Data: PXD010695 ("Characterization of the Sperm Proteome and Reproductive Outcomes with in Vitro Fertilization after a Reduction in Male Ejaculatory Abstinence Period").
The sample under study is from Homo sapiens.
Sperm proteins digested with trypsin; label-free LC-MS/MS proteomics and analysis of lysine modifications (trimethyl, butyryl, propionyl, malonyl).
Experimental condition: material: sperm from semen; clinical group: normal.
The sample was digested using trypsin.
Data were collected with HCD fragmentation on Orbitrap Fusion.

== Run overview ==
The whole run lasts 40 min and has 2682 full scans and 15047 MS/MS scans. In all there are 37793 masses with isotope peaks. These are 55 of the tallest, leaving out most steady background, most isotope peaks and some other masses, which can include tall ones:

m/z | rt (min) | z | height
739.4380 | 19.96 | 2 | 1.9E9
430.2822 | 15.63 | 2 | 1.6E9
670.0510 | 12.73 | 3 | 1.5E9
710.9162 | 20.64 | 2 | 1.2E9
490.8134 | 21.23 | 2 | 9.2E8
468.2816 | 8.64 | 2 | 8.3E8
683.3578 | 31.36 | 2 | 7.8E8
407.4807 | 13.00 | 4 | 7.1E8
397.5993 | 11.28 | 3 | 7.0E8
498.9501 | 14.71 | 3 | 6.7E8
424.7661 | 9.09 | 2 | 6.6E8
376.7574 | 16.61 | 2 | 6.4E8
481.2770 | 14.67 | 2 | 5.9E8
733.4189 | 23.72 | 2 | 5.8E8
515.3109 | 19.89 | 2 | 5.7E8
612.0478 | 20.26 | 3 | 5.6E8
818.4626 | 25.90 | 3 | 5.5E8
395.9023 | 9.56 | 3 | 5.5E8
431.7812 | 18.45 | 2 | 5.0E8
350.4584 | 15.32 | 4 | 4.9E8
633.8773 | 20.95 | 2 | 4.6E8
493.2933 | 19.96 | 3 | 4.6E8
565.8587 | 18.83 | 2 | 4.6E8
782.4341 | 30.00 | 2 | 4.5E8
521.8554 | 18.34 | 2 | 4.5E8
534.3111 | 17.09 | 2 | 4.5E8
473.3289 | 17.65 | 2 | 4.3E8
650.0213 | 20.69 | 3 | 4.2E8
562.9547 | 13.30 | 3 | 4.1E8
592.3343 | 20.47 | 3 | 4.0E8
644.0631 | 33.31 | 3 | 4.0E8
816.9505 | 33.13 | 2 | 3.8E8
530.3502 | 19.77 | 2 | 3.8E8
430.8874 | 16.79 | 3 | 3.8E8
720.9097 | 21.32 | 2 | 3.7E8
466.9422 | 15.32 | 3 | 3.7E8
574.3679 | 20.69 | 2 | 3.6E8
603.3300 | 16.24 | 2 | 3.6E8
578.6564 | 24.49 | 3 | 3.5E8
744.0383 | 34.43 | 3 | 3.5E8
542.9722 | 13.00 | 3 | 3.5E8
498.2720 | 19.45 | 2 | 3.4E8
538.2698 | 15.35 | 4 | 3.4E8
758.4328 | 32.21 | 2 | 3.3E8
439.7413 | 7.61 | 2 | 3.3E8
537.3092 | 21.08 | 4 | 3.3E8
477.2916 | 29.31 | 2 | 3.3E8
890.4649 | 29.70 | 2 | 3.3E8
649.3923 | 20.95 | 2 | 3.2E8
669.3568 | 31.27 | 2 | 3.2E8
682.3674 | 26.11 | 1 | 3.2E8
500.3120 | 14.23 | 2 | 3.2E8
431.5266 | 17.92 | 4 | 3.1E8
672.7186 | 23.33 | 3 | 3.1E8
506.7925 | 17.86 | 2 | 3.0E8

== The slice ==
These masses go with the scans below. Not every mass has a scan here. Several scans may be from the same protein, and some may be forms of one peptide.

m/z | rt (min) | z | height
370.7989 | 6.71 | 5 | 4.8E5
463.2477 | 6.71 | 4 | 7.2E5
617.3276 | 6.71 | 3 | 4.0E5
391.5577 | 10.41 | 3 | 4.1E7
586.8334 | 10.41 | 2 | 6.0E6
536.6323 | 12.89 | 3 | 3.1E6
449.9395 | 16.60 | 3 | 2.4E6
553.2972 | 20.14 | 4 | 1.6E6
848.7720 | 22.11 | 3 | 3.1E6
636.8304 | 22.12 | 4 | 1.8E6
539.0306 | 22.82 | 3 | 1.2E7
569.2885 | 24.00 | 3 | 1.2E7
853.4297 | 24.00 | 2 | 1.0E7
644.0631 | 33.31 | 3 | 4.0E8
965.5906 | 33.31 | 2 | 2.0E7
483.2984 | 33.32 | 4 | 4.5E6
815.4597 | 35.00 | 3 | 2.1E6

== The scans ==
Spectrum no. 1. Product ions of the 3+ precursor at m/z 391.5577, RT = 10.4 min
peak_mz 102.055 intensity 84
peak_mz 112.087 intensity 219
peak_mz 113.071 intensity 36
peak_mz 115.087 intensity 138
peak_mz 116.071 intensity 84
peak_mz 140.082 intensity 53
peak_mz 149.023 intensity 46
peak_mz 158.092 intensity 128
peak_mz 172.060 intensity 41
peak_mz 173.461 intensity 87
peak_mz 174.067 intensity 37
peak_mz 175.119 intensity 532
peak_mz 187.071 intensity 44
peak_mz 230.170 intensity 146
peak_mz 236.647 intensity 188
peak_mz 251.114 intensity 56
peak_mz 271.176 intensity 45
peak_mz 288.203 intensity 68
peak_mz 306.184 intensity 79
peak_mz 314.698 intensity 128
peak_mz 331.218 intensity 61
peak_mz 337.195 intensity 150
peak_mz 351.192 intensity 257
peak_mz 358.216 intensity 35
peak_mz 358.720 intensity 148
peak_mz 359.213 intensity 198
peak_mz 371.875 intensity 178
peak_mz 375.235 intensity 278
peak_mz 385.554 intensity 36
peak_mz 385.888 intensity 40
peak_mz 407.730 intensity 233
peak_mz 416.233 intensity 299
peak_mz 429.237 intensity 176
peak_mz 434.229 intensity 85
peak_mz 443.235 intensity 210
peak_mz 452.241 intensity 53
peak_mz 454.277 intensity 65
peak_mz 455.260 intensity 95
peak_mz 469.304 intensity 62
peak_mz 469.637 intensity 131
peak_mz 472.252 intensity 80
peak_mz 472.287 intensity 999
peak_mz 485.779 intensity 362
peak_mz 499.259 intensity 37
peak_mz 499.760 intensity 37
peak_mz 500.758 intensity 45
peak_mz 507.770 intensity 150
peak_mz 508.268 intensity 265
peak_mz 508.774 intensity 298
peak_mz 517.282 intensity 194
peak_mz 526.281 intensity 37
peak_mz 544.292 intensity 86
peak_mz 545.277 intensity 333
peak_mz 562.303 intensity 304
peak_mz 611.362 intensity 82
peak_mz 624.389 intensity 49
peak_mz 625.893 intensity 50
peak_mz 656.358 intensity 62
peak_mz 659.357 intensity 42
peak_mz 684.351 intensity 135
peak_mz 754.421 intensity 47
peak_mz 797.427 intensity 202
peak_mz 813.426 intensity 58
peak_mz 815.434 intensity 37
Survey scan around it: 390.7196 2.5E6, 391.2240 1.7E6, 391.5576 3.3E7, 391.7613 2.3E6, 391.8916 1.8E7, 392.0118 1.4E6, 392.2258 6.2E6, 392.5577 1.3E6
Labelled peaks: 175.119 y1 +R, 288.203 y2 +L, 375.235 y3 +S, 472.287 y4 +P, 236.647 y4++, 314.698 y5++ +R, 407.730 y7++ +GE, 359.213 b1 +[TMT6plex]-E, 416.233 b2 +G, 545.277 b3 +E, 351.192 b4++ +R, 443.235 b6++ +PS, 158.092 y1-NH3, 271.176 y2-NH3, 454.277 y4-H2O, 455.260 y4-NH3, 611.362 y5-NH3, 306.184 y5-NH3++, 797.427 y7-NH3, 684.351 b4-NH3, 434.229 b6-H2O++, 331.218 a1, 517.282 a3, 385.554 p-H2O+++, 187.071 internal-GE, 102.055 immonium E, 112.087 immonium R-NH3, 230.170 whole tag, 385.888 p-H2O+++ isotope
First choice: [TMT6plex]-EGERPSLR 99%
Protein: Eukaryotic translation initiation factor 3 subunit M (EIF3M, Q7L2H7)

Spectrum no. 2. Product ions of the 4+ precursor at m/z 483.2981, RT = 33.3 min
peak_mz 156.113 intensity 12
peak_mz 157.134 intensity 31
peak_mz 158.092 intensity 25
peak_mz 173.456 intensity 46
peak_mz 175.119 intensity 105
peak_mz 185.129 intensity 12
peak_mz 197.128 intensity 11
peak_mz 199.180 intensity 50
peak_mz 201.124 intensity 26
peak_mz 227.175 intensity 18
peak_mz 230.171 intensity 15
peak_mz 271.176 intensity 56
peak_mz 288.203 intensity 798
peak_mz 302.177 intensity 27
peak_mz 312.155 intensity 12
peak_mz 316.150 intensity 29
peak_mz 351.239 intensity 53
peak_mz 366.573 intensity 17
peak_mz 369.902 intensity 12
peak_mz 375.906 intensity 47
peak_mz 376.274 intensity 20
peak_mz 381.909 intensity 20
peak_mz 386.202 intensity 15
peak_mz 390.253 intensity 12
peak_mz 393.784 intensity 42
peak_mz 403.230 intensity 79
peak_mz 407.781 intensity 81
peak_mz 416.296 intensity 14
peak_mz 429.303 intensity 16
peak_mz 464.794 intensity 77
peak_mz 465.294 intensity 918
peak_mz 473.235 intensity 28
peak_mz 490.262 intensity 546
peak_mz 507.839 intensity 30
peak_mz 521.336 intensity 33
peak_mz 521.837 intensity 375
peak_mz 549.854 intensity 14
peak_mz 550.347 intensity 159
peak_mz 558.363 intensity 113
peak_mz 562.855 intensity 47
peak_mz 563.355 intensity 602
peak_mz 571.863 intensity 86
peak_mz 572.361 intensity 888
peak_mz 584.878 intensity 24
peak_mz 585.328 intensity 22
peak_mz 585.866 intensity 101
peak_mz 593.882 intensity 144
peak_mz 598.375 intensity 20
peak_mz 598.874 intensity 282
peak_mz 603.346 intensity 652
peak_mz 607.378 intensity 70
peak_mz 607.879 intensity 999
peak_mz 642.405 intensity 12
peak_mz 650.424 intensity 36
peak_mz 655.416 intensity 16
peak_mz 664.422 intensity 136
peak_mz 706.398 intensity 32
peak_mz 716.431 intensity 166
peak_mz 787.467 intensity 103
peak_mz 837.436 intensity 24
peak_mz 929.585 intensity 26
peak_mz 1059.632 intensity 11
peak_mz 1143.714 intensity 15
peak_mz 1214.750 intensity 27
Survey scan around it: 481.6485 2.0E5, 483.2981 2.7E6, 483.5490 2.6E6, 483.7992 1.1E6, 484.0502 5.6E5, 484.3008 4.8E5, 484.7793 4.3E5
Labelled peaks: 175.119 y1 +R, 288.203 y2 +L, 403.230 y3 +D, 490.262 y4 +S, 603.346 y5 +I, 302.177 y5++, 716.431 y6 +I, 787.467 y7 +A, 351.239 b2++ +[TMT6plex]-K[TMT6plex]N, 407.781 b3++ +I, 929.585 b4 +D, 465.294 b4++, 521.837 b5++ +L, 1143.714 b6 +T, 572.361 b6++, 1214.750 b7 +A, 607.879 b7++, 664.422 b8++ +I, 158.092 y1-NH3, 271.176 y2-NH3, 386.202 y3-NH3, 473.235 y4-NH3, 563.355 b6-H2O++, 598.874 b7-H2O++, 655.416 b8-H2O++, 157.134 internal-AI-CO, 185.129 internal-AI, 199.180 internal-II-CO, 201.124 internal-IS, 227.175 internal-II, 316.150 internal-ISD, 230.171 whole tag
First choice: [TMT6plex]-K[TMT6plex]NIDLTAIISDLR 99%
Protein: Outer dense fiber protein 2 (ODF2, Q5BJF6)

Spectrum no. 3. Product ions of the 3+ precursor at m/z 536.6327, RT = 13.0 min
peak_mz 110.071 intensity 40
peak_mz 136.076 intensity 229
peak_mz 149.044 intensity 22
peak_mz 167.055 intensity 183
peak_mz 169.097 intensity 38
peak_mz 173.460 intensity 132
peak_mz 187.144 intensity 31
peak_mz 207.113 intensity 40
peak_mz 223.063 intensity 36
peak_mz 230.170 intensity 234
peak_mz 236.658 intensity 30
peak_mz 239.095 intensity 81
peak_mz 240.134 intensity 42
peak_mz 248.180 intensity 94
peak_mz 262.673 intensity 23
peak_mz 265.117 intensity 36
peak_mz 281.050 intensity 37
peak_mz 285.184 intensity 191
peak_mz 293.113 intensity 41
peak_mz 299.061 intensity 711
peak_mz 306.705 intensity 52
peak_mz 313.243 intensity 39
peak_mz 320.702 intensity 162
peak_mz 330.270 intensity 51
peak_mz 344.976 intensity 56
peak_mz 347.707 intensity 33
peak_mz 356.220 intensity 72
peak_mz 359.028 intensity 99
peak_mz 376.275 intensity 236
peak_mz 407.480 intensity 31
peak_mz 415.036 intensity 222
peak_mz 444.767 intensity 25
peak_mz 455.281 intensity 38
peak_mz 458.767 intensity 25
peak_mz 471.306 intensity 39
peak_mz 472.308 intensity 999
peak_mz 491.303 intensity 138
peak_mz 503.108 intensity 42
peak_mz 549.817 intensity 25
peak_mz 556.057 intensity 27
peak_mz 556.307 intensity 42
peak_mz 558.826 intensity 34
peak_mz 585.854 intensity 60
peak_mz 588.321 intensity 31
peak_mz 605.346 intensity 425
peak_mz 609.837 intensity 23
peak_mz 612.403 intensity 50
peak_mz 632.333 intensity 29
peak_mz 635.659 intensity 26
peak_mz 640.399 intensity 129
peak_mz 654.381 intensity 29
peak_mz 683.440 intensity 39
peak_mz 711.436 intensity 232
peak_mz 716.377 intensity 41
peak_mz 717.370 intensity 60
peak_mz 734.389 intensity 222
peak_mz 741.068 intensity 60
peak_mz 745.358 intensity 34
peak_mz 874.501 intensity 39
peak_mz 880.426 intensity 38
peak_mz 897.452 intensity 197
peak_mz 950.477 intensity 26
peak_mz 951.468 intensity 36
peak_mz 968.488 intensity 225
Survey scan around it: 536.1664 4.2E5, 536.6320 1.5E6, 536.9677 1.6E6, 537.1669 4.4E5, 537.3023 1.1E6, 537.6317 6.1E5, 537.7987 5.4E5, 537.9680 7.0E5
Labelled peaks: 376.275 y1 +K[TMT6plex], 491.303 y2 +D, 605.346 y3 +N, 734.389 y4 +E, 897.452 y5 +Y, 968.488 y6 +A, 472.308 b2 +K[TMT6plex]N, 236.658 b2++, 285.184 b3++ +P, 640.399 b4 +A, 320.702 b4++, 711.436 b5 +A, 356.220 b5++, 874.501 b6 +Y, 588.321 y3-NH3, 716.377 y4-H2O, 880.426 y5-NH3, 950.477 y6-H2O, 951.468 y6-NH3, 455.281 b2-NH3, 347.707 b5-NH3++, 330.270 a1, 612.403 a4, 683.440 a5, 169.097 internal-PA, 240.134 internal-PAA, 265.117 internal-YE-CO, 293.113 internal-YE, 136.076 immonium Y, 230.170 whole tag
First choice: K[TMT6plex]NPAAYENDK[TMT6plex] 75% / [TMT6plex]-KNPAAYENDK[TMT6plex] 20%
Protein: Cytochrome b-c1 complex subunit 8 (UQCRQ, O14949)

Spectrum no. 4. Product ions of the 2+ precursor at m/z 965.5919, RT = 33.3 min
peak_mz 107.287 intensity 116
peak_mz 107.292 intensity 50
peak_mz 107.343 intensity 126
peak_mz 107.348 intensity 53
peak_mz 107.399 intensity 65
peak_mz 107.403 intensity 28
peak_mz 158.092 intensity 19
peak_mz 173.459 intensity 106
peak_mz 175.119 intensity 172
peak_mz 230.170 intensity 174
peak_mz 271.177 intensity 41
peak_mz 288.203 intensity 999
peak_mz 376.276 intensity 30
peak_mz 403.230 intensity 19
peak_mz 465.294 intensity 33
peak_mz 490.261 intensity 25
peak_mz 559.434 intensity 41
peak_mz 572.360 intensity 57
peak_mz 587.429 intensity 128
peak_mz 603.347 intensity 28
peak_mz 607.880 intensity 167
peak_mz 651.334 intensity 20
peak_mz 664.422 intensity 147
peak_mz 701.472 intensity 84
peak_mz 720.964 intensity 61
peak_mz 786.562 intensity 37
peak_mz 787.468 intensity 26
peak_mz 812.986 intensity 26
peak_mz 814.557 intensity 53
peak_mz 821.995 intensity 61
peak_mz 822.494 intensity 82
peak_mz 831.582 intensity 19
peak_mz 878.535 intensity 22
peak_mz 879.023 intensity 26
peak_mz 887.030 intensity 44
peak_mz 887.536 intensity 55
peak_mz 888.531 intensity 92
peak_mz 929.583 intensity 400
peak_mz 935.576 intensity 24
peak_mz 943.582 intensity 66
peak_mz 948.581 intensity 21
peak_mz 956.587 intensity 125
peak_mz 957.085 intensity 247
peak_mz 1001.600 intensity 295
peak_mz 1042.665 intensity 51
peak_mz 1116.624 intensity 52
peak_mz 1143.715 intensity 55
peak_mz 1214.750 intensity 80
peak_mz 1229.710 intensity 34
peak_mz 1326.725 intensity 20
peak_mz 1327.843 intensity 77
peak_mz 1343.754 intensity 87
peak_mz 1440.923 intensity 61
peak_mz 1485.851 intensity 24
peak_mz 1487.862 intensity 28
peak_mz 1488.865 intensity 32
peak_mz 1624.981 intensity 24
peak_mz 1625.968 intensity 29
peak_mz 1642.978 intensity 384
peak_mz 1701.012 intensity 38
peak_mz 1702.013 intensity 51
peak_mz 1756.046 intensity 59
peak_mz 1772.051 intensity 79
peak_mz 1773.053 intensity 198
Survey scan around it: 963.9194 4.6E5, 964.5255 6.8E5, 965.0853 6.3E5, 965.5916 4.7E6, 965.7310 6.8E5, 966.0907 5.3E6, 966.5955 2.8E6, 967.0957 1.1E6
Same neutral mass as scan 2, at another charge and at about the same time. Recurring here: scan 2's b7++, b8++, y1, y2, y3, y4, y5 and y7.
Labelled peaks: 175.119 y1 +R, 288.203 y2 +L, 403.230 y3 +D, 490.261 y4 +S, 603.347 y5 +I, 787.468 y7 +AI, 1001.600 y9 +LT, 1116.624 y10 +D, 1229.710 y11 +I, 1343.754 y12 +N, 587.429 b1 +[TMT6plex]-K[TMT6plex], 701.472 b2 +N, 814.557 b3 +I, 929.583 b4 +D, 1042.665 b5 +L, 1143.715 b6 +T, 572.360 b6++, 1214.750 b7 +A, 607.880 b7++, 1327.843 b8 +I, 664.422 b8++, 1440.923 b9 +I, 720.964 b9++, 1642.978 b11 +SD, 821.995 b11++, 878.535 b12++ +L, 158.092 y1-NH3, 271.177 y2-NH3, 1326.725 y12-NH3, 1624.981 b11-H2O, 812.986 b11-H2O++, 559.434 a1, 786.562 a3, 956.587 p-H2O++, 957.085 p-NH3++, 230.170 whole tag, 822.494 b11++ isotope
First choice: [TMT6plex]-K[TMT6plex]NIDLTAIISDLR 99%
Protein: Outer dense fiber protein 2 (ODF2, Q5BJF6)

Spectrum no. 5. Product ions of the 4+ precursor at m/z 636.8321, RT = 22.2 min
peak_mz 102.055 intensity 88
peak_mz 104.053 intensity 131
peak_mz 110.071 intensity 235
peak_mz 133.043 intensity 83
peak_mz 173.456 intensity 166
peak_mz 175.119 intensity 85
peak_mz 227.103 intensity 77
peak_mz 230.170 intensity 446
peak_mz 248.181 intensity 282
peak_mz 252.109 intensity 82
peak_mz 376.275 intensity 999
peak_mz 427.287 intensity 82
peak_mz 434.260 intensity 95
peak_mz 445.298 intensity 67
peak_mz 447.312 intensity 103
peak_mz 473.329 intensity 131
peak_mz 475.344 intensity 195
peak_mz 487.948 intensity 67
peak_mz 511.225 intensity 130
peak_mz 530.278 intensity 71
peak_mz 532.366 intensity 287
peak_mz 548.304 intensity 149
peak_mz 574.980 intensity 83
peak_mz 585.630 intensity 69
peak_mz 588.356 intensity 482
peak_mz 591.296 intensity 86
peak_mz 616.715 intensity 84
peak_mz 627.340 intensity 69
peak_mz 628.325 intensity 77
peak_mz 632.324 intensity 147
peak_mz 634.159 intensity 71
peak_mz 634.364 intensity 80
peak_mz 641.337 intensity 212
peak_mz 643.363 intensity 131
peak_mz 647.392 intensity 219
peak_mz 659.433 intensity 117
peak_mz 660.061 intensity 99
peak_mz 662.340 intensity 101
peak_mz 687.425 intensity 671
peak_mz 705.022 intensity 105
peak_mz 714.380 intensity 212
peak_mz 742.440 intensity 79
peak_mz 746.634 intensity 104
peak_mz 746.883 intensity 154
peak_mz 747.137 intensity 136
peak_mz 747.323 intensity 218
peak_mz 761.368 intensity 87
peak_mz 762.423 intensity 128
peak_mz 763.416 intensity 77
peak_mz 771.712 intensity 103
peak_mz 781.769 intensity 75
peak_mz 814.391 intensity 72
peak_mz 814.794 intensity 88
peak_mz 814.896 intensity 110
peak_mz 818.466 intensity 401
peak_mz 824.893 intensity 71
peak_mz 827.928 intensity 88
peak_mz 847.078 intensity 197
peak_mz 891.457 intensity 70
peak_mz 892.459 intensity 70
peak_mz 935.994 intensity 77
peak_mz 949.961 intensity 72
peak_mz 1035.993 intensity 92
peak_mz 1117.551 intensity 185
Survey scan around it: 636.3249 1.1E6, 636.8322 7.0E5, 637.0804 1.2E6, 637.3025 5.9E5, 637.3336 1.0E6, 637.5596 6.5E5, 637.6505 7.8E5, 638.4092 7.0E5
Labelled peaks: 376.275 y1 +K[TMT6plex], 475.344 y2 +V, 532.366 y3 +G, 647.392 y4 +N[Deamidated], 762.423 y5 +D, 891.457 y6 +E, 1117.551 y8 +PE, 814.391 y13++, 588.356 b4, 687.425 b5 +V, 818.466 b6 +M, 714.380 b12++, 659.433 a5, 632.324 p-H2O++++, 227.103 internal-PE, 252.109 internal-HN, 102.055 immonium E, 104.053 immonium M, 110.071 immonium H, 230.170 whole tag, 814.896 y13++ isotope, 892.459 y6 isotope
First choice: [TMT6plex]-STIGVMVTASHNPEEDN[Deamidated]GVK[TMT6plex] 99%
Protein: Phosphoacetylglucosamine mutase (PGM3, O95394)

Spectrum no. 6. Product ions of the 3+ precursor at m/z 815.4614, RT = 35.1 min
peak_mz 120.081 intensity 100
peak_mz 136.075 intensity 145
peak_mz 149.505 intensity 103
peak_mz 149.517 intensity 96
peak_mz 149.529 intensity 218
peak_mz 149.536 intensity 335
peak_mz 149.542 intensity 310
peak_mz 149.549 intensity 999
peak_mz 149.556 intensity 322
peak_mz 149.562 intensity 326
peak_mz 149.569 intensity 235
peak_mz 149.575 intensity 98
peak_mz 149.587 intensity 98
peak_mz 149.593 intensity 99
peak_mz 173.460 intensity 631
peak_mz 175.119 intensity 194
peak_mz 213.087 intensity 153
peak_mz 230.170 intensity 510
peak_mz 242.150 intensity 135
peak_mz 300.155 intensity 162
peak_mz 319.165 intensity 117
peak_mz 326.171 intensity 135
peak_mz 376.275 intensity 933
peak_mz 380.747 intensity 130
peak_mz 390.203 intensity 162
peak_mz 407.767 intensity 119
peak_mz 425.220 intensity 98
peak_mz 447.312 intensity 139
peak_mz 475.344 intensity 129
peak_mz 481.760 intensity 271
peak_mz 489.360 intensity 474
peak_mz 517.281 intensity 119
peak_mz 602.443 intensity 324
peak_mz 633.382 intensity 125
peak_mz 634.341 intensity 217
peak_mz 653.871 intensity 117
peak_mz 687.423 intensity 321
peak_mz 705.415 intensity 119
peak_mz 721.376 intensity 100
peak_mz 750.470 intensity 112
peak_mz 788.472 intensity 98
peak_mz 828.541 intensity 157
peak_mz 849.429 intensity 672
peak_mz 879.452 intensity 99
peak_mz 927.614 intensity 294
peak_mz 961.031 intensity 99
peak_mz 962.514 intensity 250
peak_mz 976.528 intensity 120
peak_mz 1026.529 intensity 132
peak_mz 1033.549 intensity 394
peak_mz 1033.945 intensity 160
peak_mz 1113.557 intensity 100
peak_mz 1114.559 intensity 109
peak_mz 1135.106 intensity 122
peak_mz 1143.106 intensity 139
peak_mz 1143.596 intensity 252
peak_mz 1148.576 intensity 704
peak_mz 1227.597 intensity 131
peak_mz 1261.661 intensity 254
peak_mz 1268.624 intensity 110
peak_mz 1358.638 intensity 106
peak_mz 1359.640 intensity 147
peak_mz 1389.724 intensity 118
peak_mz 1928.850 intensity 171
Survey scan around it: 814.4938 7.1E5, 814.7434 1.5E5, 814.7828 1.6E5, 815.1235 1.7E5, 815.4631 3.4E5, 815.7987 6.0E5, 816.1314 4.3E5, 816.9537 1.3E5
Labelled peaks: 376.275 y1 +K[TMT6plex], 489.360 y2 +L, 602.443 y3 +I, 407.767 y5++ +PD, 927.614 y6 +L, 634.341 b3 +[TMT6plex]-Q[Deamidated]FQ, 721.376 b4 +S, 849.429 b5 +Q, 962.514 b6 +L, 1033.549 b7 +A, 1148.576 b8 +D, 1261.661 b9 +L, 1389.724 b10 +Q, 300.155 internal-LAD, 326.171 internal-LPD, 120.081 immonium F, 230.170 whole tag
First choice: [TMT6plex]-Q[Deamidated]FQSQLADLQQLPDILK[TMT6plex] 55% / [TMT6plex]-QFQ[Deamidated]SQLADLQQLPDILK[TMT6plex] 40%
Protein: Outer dense fiber protein 2 (ODF2, Q5BJF6)

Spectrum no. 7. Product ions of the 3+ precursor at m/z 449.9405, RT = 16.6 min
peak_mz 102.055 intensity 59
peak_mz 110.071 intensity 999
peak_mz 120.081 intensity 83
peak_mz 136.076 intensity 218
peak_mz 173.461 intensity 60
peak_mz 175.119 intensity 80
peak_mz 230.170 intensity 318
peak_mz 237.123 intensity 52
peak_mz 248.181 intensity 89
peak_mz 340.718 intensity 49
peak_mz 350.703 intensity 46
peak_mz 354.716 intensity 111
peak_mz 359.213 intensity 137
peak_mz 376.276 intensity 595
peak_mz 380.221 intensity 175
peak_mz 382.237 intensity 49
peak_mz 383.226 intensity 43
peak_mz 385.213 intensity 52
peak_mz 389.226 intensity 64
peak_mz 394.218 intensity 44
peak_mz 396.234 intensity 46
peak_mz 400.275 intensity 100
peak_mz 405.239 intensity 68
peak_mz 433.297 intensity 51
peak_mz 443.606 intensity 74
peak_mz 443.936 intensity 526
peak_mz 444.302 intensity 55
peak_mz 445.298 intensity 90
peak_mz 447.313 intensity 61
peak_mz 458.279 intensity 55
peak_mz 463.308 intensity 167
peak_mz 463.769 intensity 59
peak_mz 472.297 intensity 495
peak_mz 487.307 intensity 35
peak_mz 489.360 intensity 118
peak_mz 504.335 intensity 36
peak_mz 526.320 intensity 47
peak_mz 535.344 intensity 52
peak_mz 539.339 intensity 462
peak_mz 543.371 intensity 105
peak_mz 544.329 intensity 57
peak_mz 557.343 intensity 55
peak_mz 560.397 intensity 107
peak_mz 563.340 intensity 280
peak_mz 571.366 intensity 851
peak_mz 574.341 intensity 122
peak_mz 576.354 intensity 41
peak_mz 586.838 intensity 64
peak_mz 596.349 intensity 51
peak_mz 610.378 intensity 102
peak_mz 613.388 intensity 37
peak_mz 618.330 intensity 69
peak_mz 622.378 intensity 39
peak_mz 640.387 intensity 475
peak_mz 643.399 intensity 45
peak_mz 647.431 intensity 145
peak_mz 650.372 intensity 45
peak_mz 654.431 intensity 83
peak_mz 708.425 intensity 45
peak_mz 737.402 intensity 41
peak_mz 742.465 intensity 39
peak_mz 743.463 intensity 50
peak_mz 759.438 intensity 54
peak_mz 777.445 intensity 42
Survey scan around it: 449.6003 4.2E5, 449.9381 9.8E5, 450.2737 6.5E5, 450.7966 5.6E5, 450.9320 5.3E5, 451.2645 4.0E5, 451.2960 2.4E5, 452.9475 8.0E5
Labelled peaks: 376.276 y1 +K[TMT6plex], 539.339 y2 +Y, 640.387 y3 +T, 777.445 y4 +H, 389.226 y4++, 359.213 b1 +[TMT6plex]-E, 472.297 b2 +L, 571.366 b3 +V, 708.425 b4 +H, 354.716 b4++, 405.239 b5++ +T, 622.378 y3-H2O, 759.438 y4-H2O, 380.221 y4-H2O++, 396.234 b5-H2O++, 444.302 a2, 543.371 a3, 443.936 p-H2O+++, 102.055 immonium E, 110.071 immonium H, 136.076 immonium Y, 230.170 whole tag
First choice: [TMT6plex]-ELVHTYK[TMT6plex] 99%
Protein: phospholipase A2 inhibitor and Ly6/PLAUR domain-containing protein (PINLYP, A6NC86)

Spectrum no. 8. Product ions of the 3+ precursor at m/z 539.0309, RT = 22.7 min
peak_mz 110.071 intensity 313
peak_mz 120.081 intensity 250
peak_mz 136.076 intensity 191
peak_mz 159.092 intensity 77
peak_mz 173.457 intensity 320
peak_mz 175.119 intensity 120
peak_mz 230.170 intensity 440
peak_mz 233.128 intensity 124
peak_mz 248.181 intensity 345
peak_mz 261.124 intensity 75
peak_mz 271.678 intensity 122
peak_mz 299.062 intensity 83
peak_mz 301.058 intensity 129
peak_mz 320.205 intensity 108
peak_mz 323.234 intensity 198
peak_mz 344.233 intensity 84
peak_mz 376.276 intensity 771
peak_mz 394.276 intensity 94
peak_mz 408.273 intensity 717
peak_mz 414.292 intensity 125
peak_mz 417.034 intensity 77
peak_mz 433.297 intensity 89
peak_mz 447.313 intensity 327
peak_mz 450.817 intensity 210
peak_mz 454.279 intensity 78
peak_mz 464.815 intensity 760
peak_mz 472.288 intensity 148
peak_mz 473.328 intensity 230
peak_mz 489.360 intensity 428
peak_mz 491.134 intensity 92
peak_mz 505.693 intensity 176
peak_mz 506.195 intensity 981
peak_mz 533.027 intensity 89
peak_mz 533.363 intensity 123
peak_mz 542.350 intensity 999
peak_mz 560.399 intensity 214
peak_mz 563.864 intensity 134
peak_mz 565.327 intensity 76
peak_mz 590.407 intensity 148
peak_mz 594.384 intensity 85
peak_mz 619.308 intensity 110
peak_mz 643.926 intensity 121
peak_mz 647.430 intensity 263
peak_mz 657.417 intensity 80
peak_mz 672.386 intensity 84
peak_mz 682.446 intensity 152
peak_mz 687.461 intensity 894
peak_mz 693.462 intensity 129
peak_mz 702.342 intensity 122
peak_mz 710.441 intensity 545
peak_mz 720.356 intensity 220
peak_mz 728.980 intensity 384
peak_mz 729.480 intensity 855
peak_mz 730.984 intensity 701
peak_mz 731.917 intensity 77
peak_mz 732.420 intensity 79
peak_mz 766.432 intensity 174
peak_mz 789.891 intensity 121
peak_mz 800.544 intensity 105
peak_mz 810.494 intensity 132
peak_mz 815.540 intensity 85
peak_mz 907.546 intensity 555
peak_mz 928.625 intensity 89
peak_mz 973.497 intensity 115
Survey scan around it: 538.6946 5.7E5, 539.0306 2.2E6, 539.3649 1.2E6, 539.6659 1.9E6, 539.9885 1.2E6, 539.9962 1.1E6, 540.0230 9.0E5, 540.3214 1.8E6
Labelled peaks: 376.276 y1 +K[TMT6plex], 489.360 y2 +L, 590.407 y3 +T, 687.461 y4 +P, 344.233 y4++, 800.544 y5 +L, 643.926 y7++ +K[TMT6plex]E, 815.540 b3 +[TMT6plex]-VK[TMT6plex]E, 408.273 b3++, 928.625 b4 +L, 464.815 b4++, 563.864 b6++ +PT, 533.027 p-H2O+++, 230.170 whole tag, 533.363 p-H2O+++ isotope
First choice: [TMT6plex]-VK[TMT6plex]ELPTLK[TMT6plex] 99%
Protein: Phosphatidylinositol 5-phosphate 4-kinase type-2 gamma (PIP4K2C, Q8TBX8)
Further peaks fit a co-eluting peptide: [TMT6plex]-LAQPAPYSAIK[TMT6plex] (3+), giving 414.292 b2, 542.350 b3, 560.399 y3, 647.430 y4, 710.441 b5, 810.494 y5, 907.546 y6

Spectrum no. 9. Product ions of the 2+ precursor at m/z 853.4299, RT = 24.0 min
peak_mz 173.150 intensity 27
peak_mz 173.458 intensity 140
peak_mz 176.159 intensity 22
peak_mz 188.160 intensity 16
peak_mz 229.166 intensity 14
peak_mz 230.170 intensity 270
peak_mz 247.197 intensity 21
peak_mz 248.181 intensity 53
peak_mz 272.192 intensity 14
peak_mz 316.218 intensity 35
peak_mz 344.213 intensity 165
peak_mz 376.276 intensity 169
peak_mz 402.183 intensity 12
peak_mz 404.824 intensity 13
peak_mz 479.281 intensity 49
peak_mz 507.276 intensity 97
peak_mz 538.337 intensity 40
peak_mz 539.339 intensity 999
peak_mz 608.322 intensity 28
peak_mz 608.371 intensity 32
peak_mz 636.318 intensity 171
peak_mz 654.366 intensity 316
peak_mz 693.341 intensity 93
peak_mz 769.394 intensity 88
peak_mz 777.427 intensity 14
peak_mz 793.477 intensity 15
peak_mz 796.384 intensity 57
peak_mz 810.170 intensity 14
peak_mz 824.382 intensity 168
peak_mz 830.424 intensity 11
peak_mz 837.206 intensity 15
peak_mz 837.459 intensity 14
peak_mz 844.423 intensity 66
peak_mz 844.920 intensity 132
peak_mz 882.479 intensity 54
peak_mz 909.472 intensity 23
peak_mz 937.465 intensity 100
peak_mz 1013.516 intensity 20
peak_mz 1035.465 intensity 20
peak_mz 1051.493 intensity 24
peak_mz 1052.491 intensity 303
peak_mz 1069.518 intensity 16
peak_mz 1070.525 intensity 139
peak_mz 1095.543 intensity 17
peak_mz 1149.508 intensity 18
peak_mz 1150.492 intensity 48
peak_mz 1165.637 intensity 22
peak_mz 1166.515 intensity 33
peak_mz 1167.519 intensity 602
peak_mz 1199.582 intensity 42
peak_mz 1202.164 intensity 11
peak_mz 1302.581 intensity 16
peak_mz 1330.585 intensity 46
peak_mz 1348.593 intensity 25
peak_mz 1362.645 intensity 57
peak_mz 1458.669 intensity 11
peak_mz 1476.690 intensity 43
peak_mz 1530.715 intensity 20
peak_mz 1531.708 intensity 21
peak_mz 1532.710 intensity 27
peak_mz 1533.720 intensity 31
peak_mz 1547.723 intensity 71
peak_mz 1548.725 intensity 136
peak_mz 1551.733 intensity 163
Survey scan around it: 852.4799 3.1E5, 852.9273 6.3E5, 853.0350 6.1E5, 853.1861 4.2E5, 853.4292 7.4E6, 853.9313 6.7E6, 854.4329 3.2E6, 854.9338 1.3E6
Labelled peaks: 376.276 y1 +K[TMT6plex], 539.339 y2 +Y, 654.366 y3 +N[Deamidated], 769.394 y4 +D, 882.479 y5 +I, 1013.516 y6 +M, 1199.582 y8 +EG, 1362.645 y9 +Y, 344.213 b1 +[TMT6plex]-N, 507.276 b2 +Y, 636.318 b3 +E, 693.341 b4 +G, 824.382 b5 +M, 937.465 b6 +I, 1052.491 b7 +D, 1167.519 b8 +N[Deamidated], 1330.585 b9 +Y, 1035.465 b7-NH3, 1149.508 b8-H2O, 1150.492 b8-NH3, 316.218 a1, 479.281 a2, 608.322 a3, 796.384 a5, 909.472 a6, 1302.581 a9, 844.423 p-H2O++, 844.920 p-NH3++, 230.170 whole tag
First choice: [TMT6plex]-NYEGMIDN[Deamidated]YK[TMT6plex] 99%
Protein: Outer dense fiber protein 2 (ODF2, Q5BJF6)

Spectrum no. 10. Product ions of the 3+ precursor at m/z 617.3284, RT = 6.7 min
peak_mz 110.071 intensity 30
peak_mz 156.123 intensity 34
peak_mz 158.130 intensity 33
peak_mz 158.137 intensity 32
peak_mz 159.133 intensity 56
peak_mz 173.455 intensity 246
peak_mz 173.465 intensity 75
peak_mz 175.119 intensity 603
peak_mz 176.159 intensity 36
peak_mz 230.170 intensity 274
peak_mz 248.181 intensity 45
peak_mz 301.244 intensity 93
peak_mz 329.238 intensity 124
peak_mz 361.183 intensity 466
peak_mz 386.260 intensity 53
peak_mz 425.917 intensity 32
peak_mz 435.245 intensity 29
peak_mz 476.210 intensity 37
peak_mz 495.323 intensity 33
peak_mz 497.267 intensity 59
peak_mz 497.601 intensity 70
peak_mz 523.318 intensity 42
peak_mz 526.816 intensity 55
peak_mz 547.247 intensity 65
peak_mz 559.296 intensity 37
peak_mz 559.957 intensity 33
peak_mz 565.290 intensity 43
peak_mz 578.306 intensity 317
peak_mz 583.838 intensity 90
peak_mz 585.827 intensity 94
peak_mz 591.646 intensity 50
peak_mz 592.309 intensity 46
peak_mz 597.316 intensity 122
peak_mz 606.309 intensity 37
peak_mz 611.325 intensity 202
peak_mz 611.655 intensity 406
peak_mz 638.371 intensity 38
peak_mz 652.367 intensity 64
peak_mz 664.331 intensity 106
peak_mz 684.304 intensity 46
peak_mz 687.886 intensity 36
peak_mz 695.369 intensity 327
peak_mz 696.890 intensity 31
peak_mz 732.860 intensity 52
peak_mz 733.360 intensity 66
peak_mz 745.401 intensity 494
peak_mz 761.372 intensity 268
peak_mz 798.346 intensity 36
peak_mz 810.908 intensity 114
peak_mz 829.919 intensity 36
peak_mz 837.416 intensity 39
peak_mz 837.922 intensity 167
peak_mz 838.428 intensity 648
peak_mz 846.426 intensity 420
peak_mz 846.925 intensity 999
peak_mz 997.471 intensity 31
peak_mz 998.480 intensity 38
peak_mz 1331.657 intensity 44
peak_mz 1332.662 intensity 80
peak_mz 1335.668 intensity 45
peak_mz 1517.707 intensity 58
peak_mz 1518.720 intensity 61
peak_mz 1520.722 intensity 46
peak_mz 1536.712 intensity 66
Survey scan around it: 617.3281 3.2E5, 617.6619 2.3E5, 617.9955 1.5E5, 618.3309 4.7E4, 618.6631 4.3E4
Labelled peaks: 175.119 y1 +R, 361.183 y3 +AD, 476.210 y4 +D, 547.247 y5 +A, 684.304 y6 +H, 798.346 y7 +N, 578.306 y8++ +K[TMT6plex], 664.331 y10++ +GD, 732.860 y11++ +H, 761.372 y12++ +G, 329.238 b1 +[TMT6plex]-V, 386.260 b2 +G, 523.318 b3 +H, 695.369 b5 +GD, 526.816 b6++ +K[TMT6plex], 583.838 b7++ +N, 652.367 b8++ +H, 687.886 b9++ +A, 745.401 b10++ +D, 838.428 b12++ +AD, 829.919 b12-NH3++, 301.244 a1, 495.323 a3, 611.325 p-H2O+++, 611.655 p-NH3+++, 110.071 immonium H, 230.170 whole tag, 733.360 y11++ isotope
First choice: [TMT6plex]-VGHGDK[TMT6plex]NHADADR 99%
Protein: Phosphatidylinositol-3,5-bisphosphate 3-phosphatase MTMR2 (MTMR2, Q13614)

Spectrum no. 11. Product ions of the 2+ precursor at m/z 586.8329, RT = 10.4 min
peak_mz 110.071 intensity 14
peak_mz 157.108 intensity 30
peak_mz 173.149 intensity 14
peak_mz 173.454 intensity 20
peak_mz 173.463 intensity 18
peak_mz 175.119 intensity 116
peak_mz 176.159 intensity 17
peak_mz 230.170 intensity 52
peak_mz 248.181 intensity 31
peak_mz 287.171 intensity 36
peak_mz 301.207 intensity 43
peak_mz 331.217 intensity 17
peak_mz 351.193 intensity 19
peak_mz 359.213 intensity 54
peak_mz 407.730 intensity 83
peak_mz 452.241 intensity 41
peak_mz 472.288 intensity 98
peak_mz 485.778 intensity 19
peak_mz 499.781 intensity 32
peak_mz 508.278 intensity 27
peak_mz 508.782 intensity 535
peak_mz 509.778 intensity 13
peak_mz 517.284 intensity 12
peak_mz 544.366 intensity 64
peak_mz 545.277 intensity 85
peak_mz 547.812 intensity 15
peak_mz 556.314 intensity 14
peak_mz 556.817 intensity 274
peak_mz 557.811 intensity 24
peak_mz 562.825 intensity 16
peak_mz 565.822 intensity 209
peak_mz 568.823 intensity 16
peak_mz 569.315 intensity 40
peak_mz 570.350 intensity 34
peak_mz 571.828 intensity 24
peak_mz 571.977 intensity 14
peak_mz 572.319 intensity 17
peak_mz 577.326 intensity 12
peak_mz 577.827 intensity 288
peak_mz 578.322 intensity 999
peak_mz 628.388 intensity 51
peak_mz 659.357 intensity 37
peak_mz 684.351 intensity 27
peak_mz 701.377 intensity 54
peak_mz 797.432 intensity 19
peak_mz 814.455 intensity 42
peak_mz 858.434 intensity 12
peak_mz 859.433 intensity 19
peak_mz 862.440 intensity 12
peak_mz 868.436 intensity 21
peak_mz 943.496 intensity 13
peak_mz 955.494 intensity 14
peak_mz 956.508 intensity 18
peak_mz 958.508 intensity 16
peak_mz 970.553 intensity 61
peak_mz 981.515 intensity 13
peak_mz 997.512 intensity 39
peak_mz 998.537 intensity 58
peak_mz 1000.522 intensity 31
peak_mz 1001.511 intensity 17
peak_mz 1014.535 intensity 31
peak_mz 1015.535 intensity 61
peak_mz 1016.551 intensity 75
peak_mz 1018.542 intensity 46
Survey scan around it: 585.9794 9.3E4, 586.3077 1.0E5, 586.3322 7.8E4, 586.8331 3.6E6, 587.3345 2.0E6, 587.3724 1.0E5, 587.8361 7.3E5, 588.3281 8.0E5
Same neutral mass as scan 1, at another charge and at about the same time. Recurring here: scan 1's b1, b3, b4++, y1, y4 and y7++.
Labelled peaks: 175.119 y1 +R, 472.288 y4 +PSL, 628.388 y5 +R, 814.455 y7 +GE, 407.730 y7++, 359.213 b1 +[TMT6plex]-E, 545.277 b3 +GE, 701.377 b4 +R, 351.193 b4++, 499.781 b7++ +PSL, 157.108 y1-H2O, 797.432 y7-NH3, 684.351 b4-NH3, 868.436 b6-NH3, 981.515 b7-NH3, 331.217 a1, 517.284 a3, 577.827 p-H2O++, 578.322 p-NH3++, 230.170 whole tag
First choice: [TMT6plex]-EGERPSLR 85%
Protein: Eukaryotic translation initiation factor 3 subunit M (EIF3M, Q7L2H7)

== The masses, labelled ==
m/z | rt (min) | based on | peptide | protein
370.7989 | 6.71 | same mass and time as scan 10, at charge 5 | [TMT6plex]-VGHGDK[TMT6plex]NHADADR | MTMR2
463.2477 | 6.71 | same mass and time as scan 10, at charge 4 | [TMT6plex]-VGHGDK[TMT6plex]NHADADR | MTMR2
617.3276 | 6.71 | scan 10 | [TMT6plex]-VGHGDK[TMT6plex]NHADADR | MTMR2
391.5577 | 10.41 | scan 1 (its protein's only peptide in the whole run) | [TMT6plex]-EGERPSLR | EIF3M (rests on one peptide)
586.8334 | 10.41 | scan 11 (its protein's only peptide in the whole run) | [TMT6plex]-EGERPSLR | EIF3M (rests on one peptide)
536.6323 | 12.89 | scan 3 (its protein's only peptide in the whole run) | K[TMT6plex]NPAAYENDK[TMT6plex] (site uncertain) | UQCRQ (rests on one peptide)
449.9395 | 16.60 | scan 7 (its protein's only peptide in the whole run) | [TMT6plex]-ELVHTYK[TMT6plex] | PINLYP (rests on one peptide)
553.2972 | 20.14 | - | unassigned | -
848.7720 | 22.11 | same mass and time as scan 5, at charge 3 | [TMT6plex]-STIGVMVTASHNPEEDN[Deamidated]GVK[TMT6plex] | PGM3
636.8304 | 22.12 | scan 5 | [TMT6plex]-STIGVMVTASHNPEEDN[Deamidated]GVK[TMT6plex] | PGM3
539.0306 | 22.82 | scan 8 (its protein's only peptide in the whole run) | [TMT6plex]-VK[TMT6plex]ELPTLK[TMT6plex] | PIP4K2C (rests on one peptide)
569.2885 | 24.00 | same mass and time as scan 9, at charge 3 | [TMT6plex]-NYEGMIDN[Deamidated]YK[TMT6plex] | ODF2
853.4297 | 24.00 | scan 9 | [TMT6plex]-NYEGMIDN[Deamidated]YK[TMT6plex] | ODF2
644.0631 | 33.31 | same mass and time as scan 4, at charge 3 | [TMT6plex]-K[TMT6plex]NIDLTAIISDLR | ODF2
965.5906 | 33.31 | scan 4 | [TMT6plex]-K[TMT6plex]NIDLTAIISDLR | ODF2
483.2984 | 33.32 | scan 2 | [TMT6plex]-K[TMT6plex]NIDLTAIISDLR | ODF2
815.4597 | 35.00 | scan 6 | [TMT6plex]-Q[Deamidated]FQSQLADLQQLPDILK[TMT6plex] (site uncertain) | ODF2

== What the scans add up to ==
- Scans 2, 4, 6 and 9: 3 peptides of Outer dense fiber protein 2 (ODF2, Q5BJF6). These scans cover residues 538-547, 588-604 and 623-635 of its 829 residues.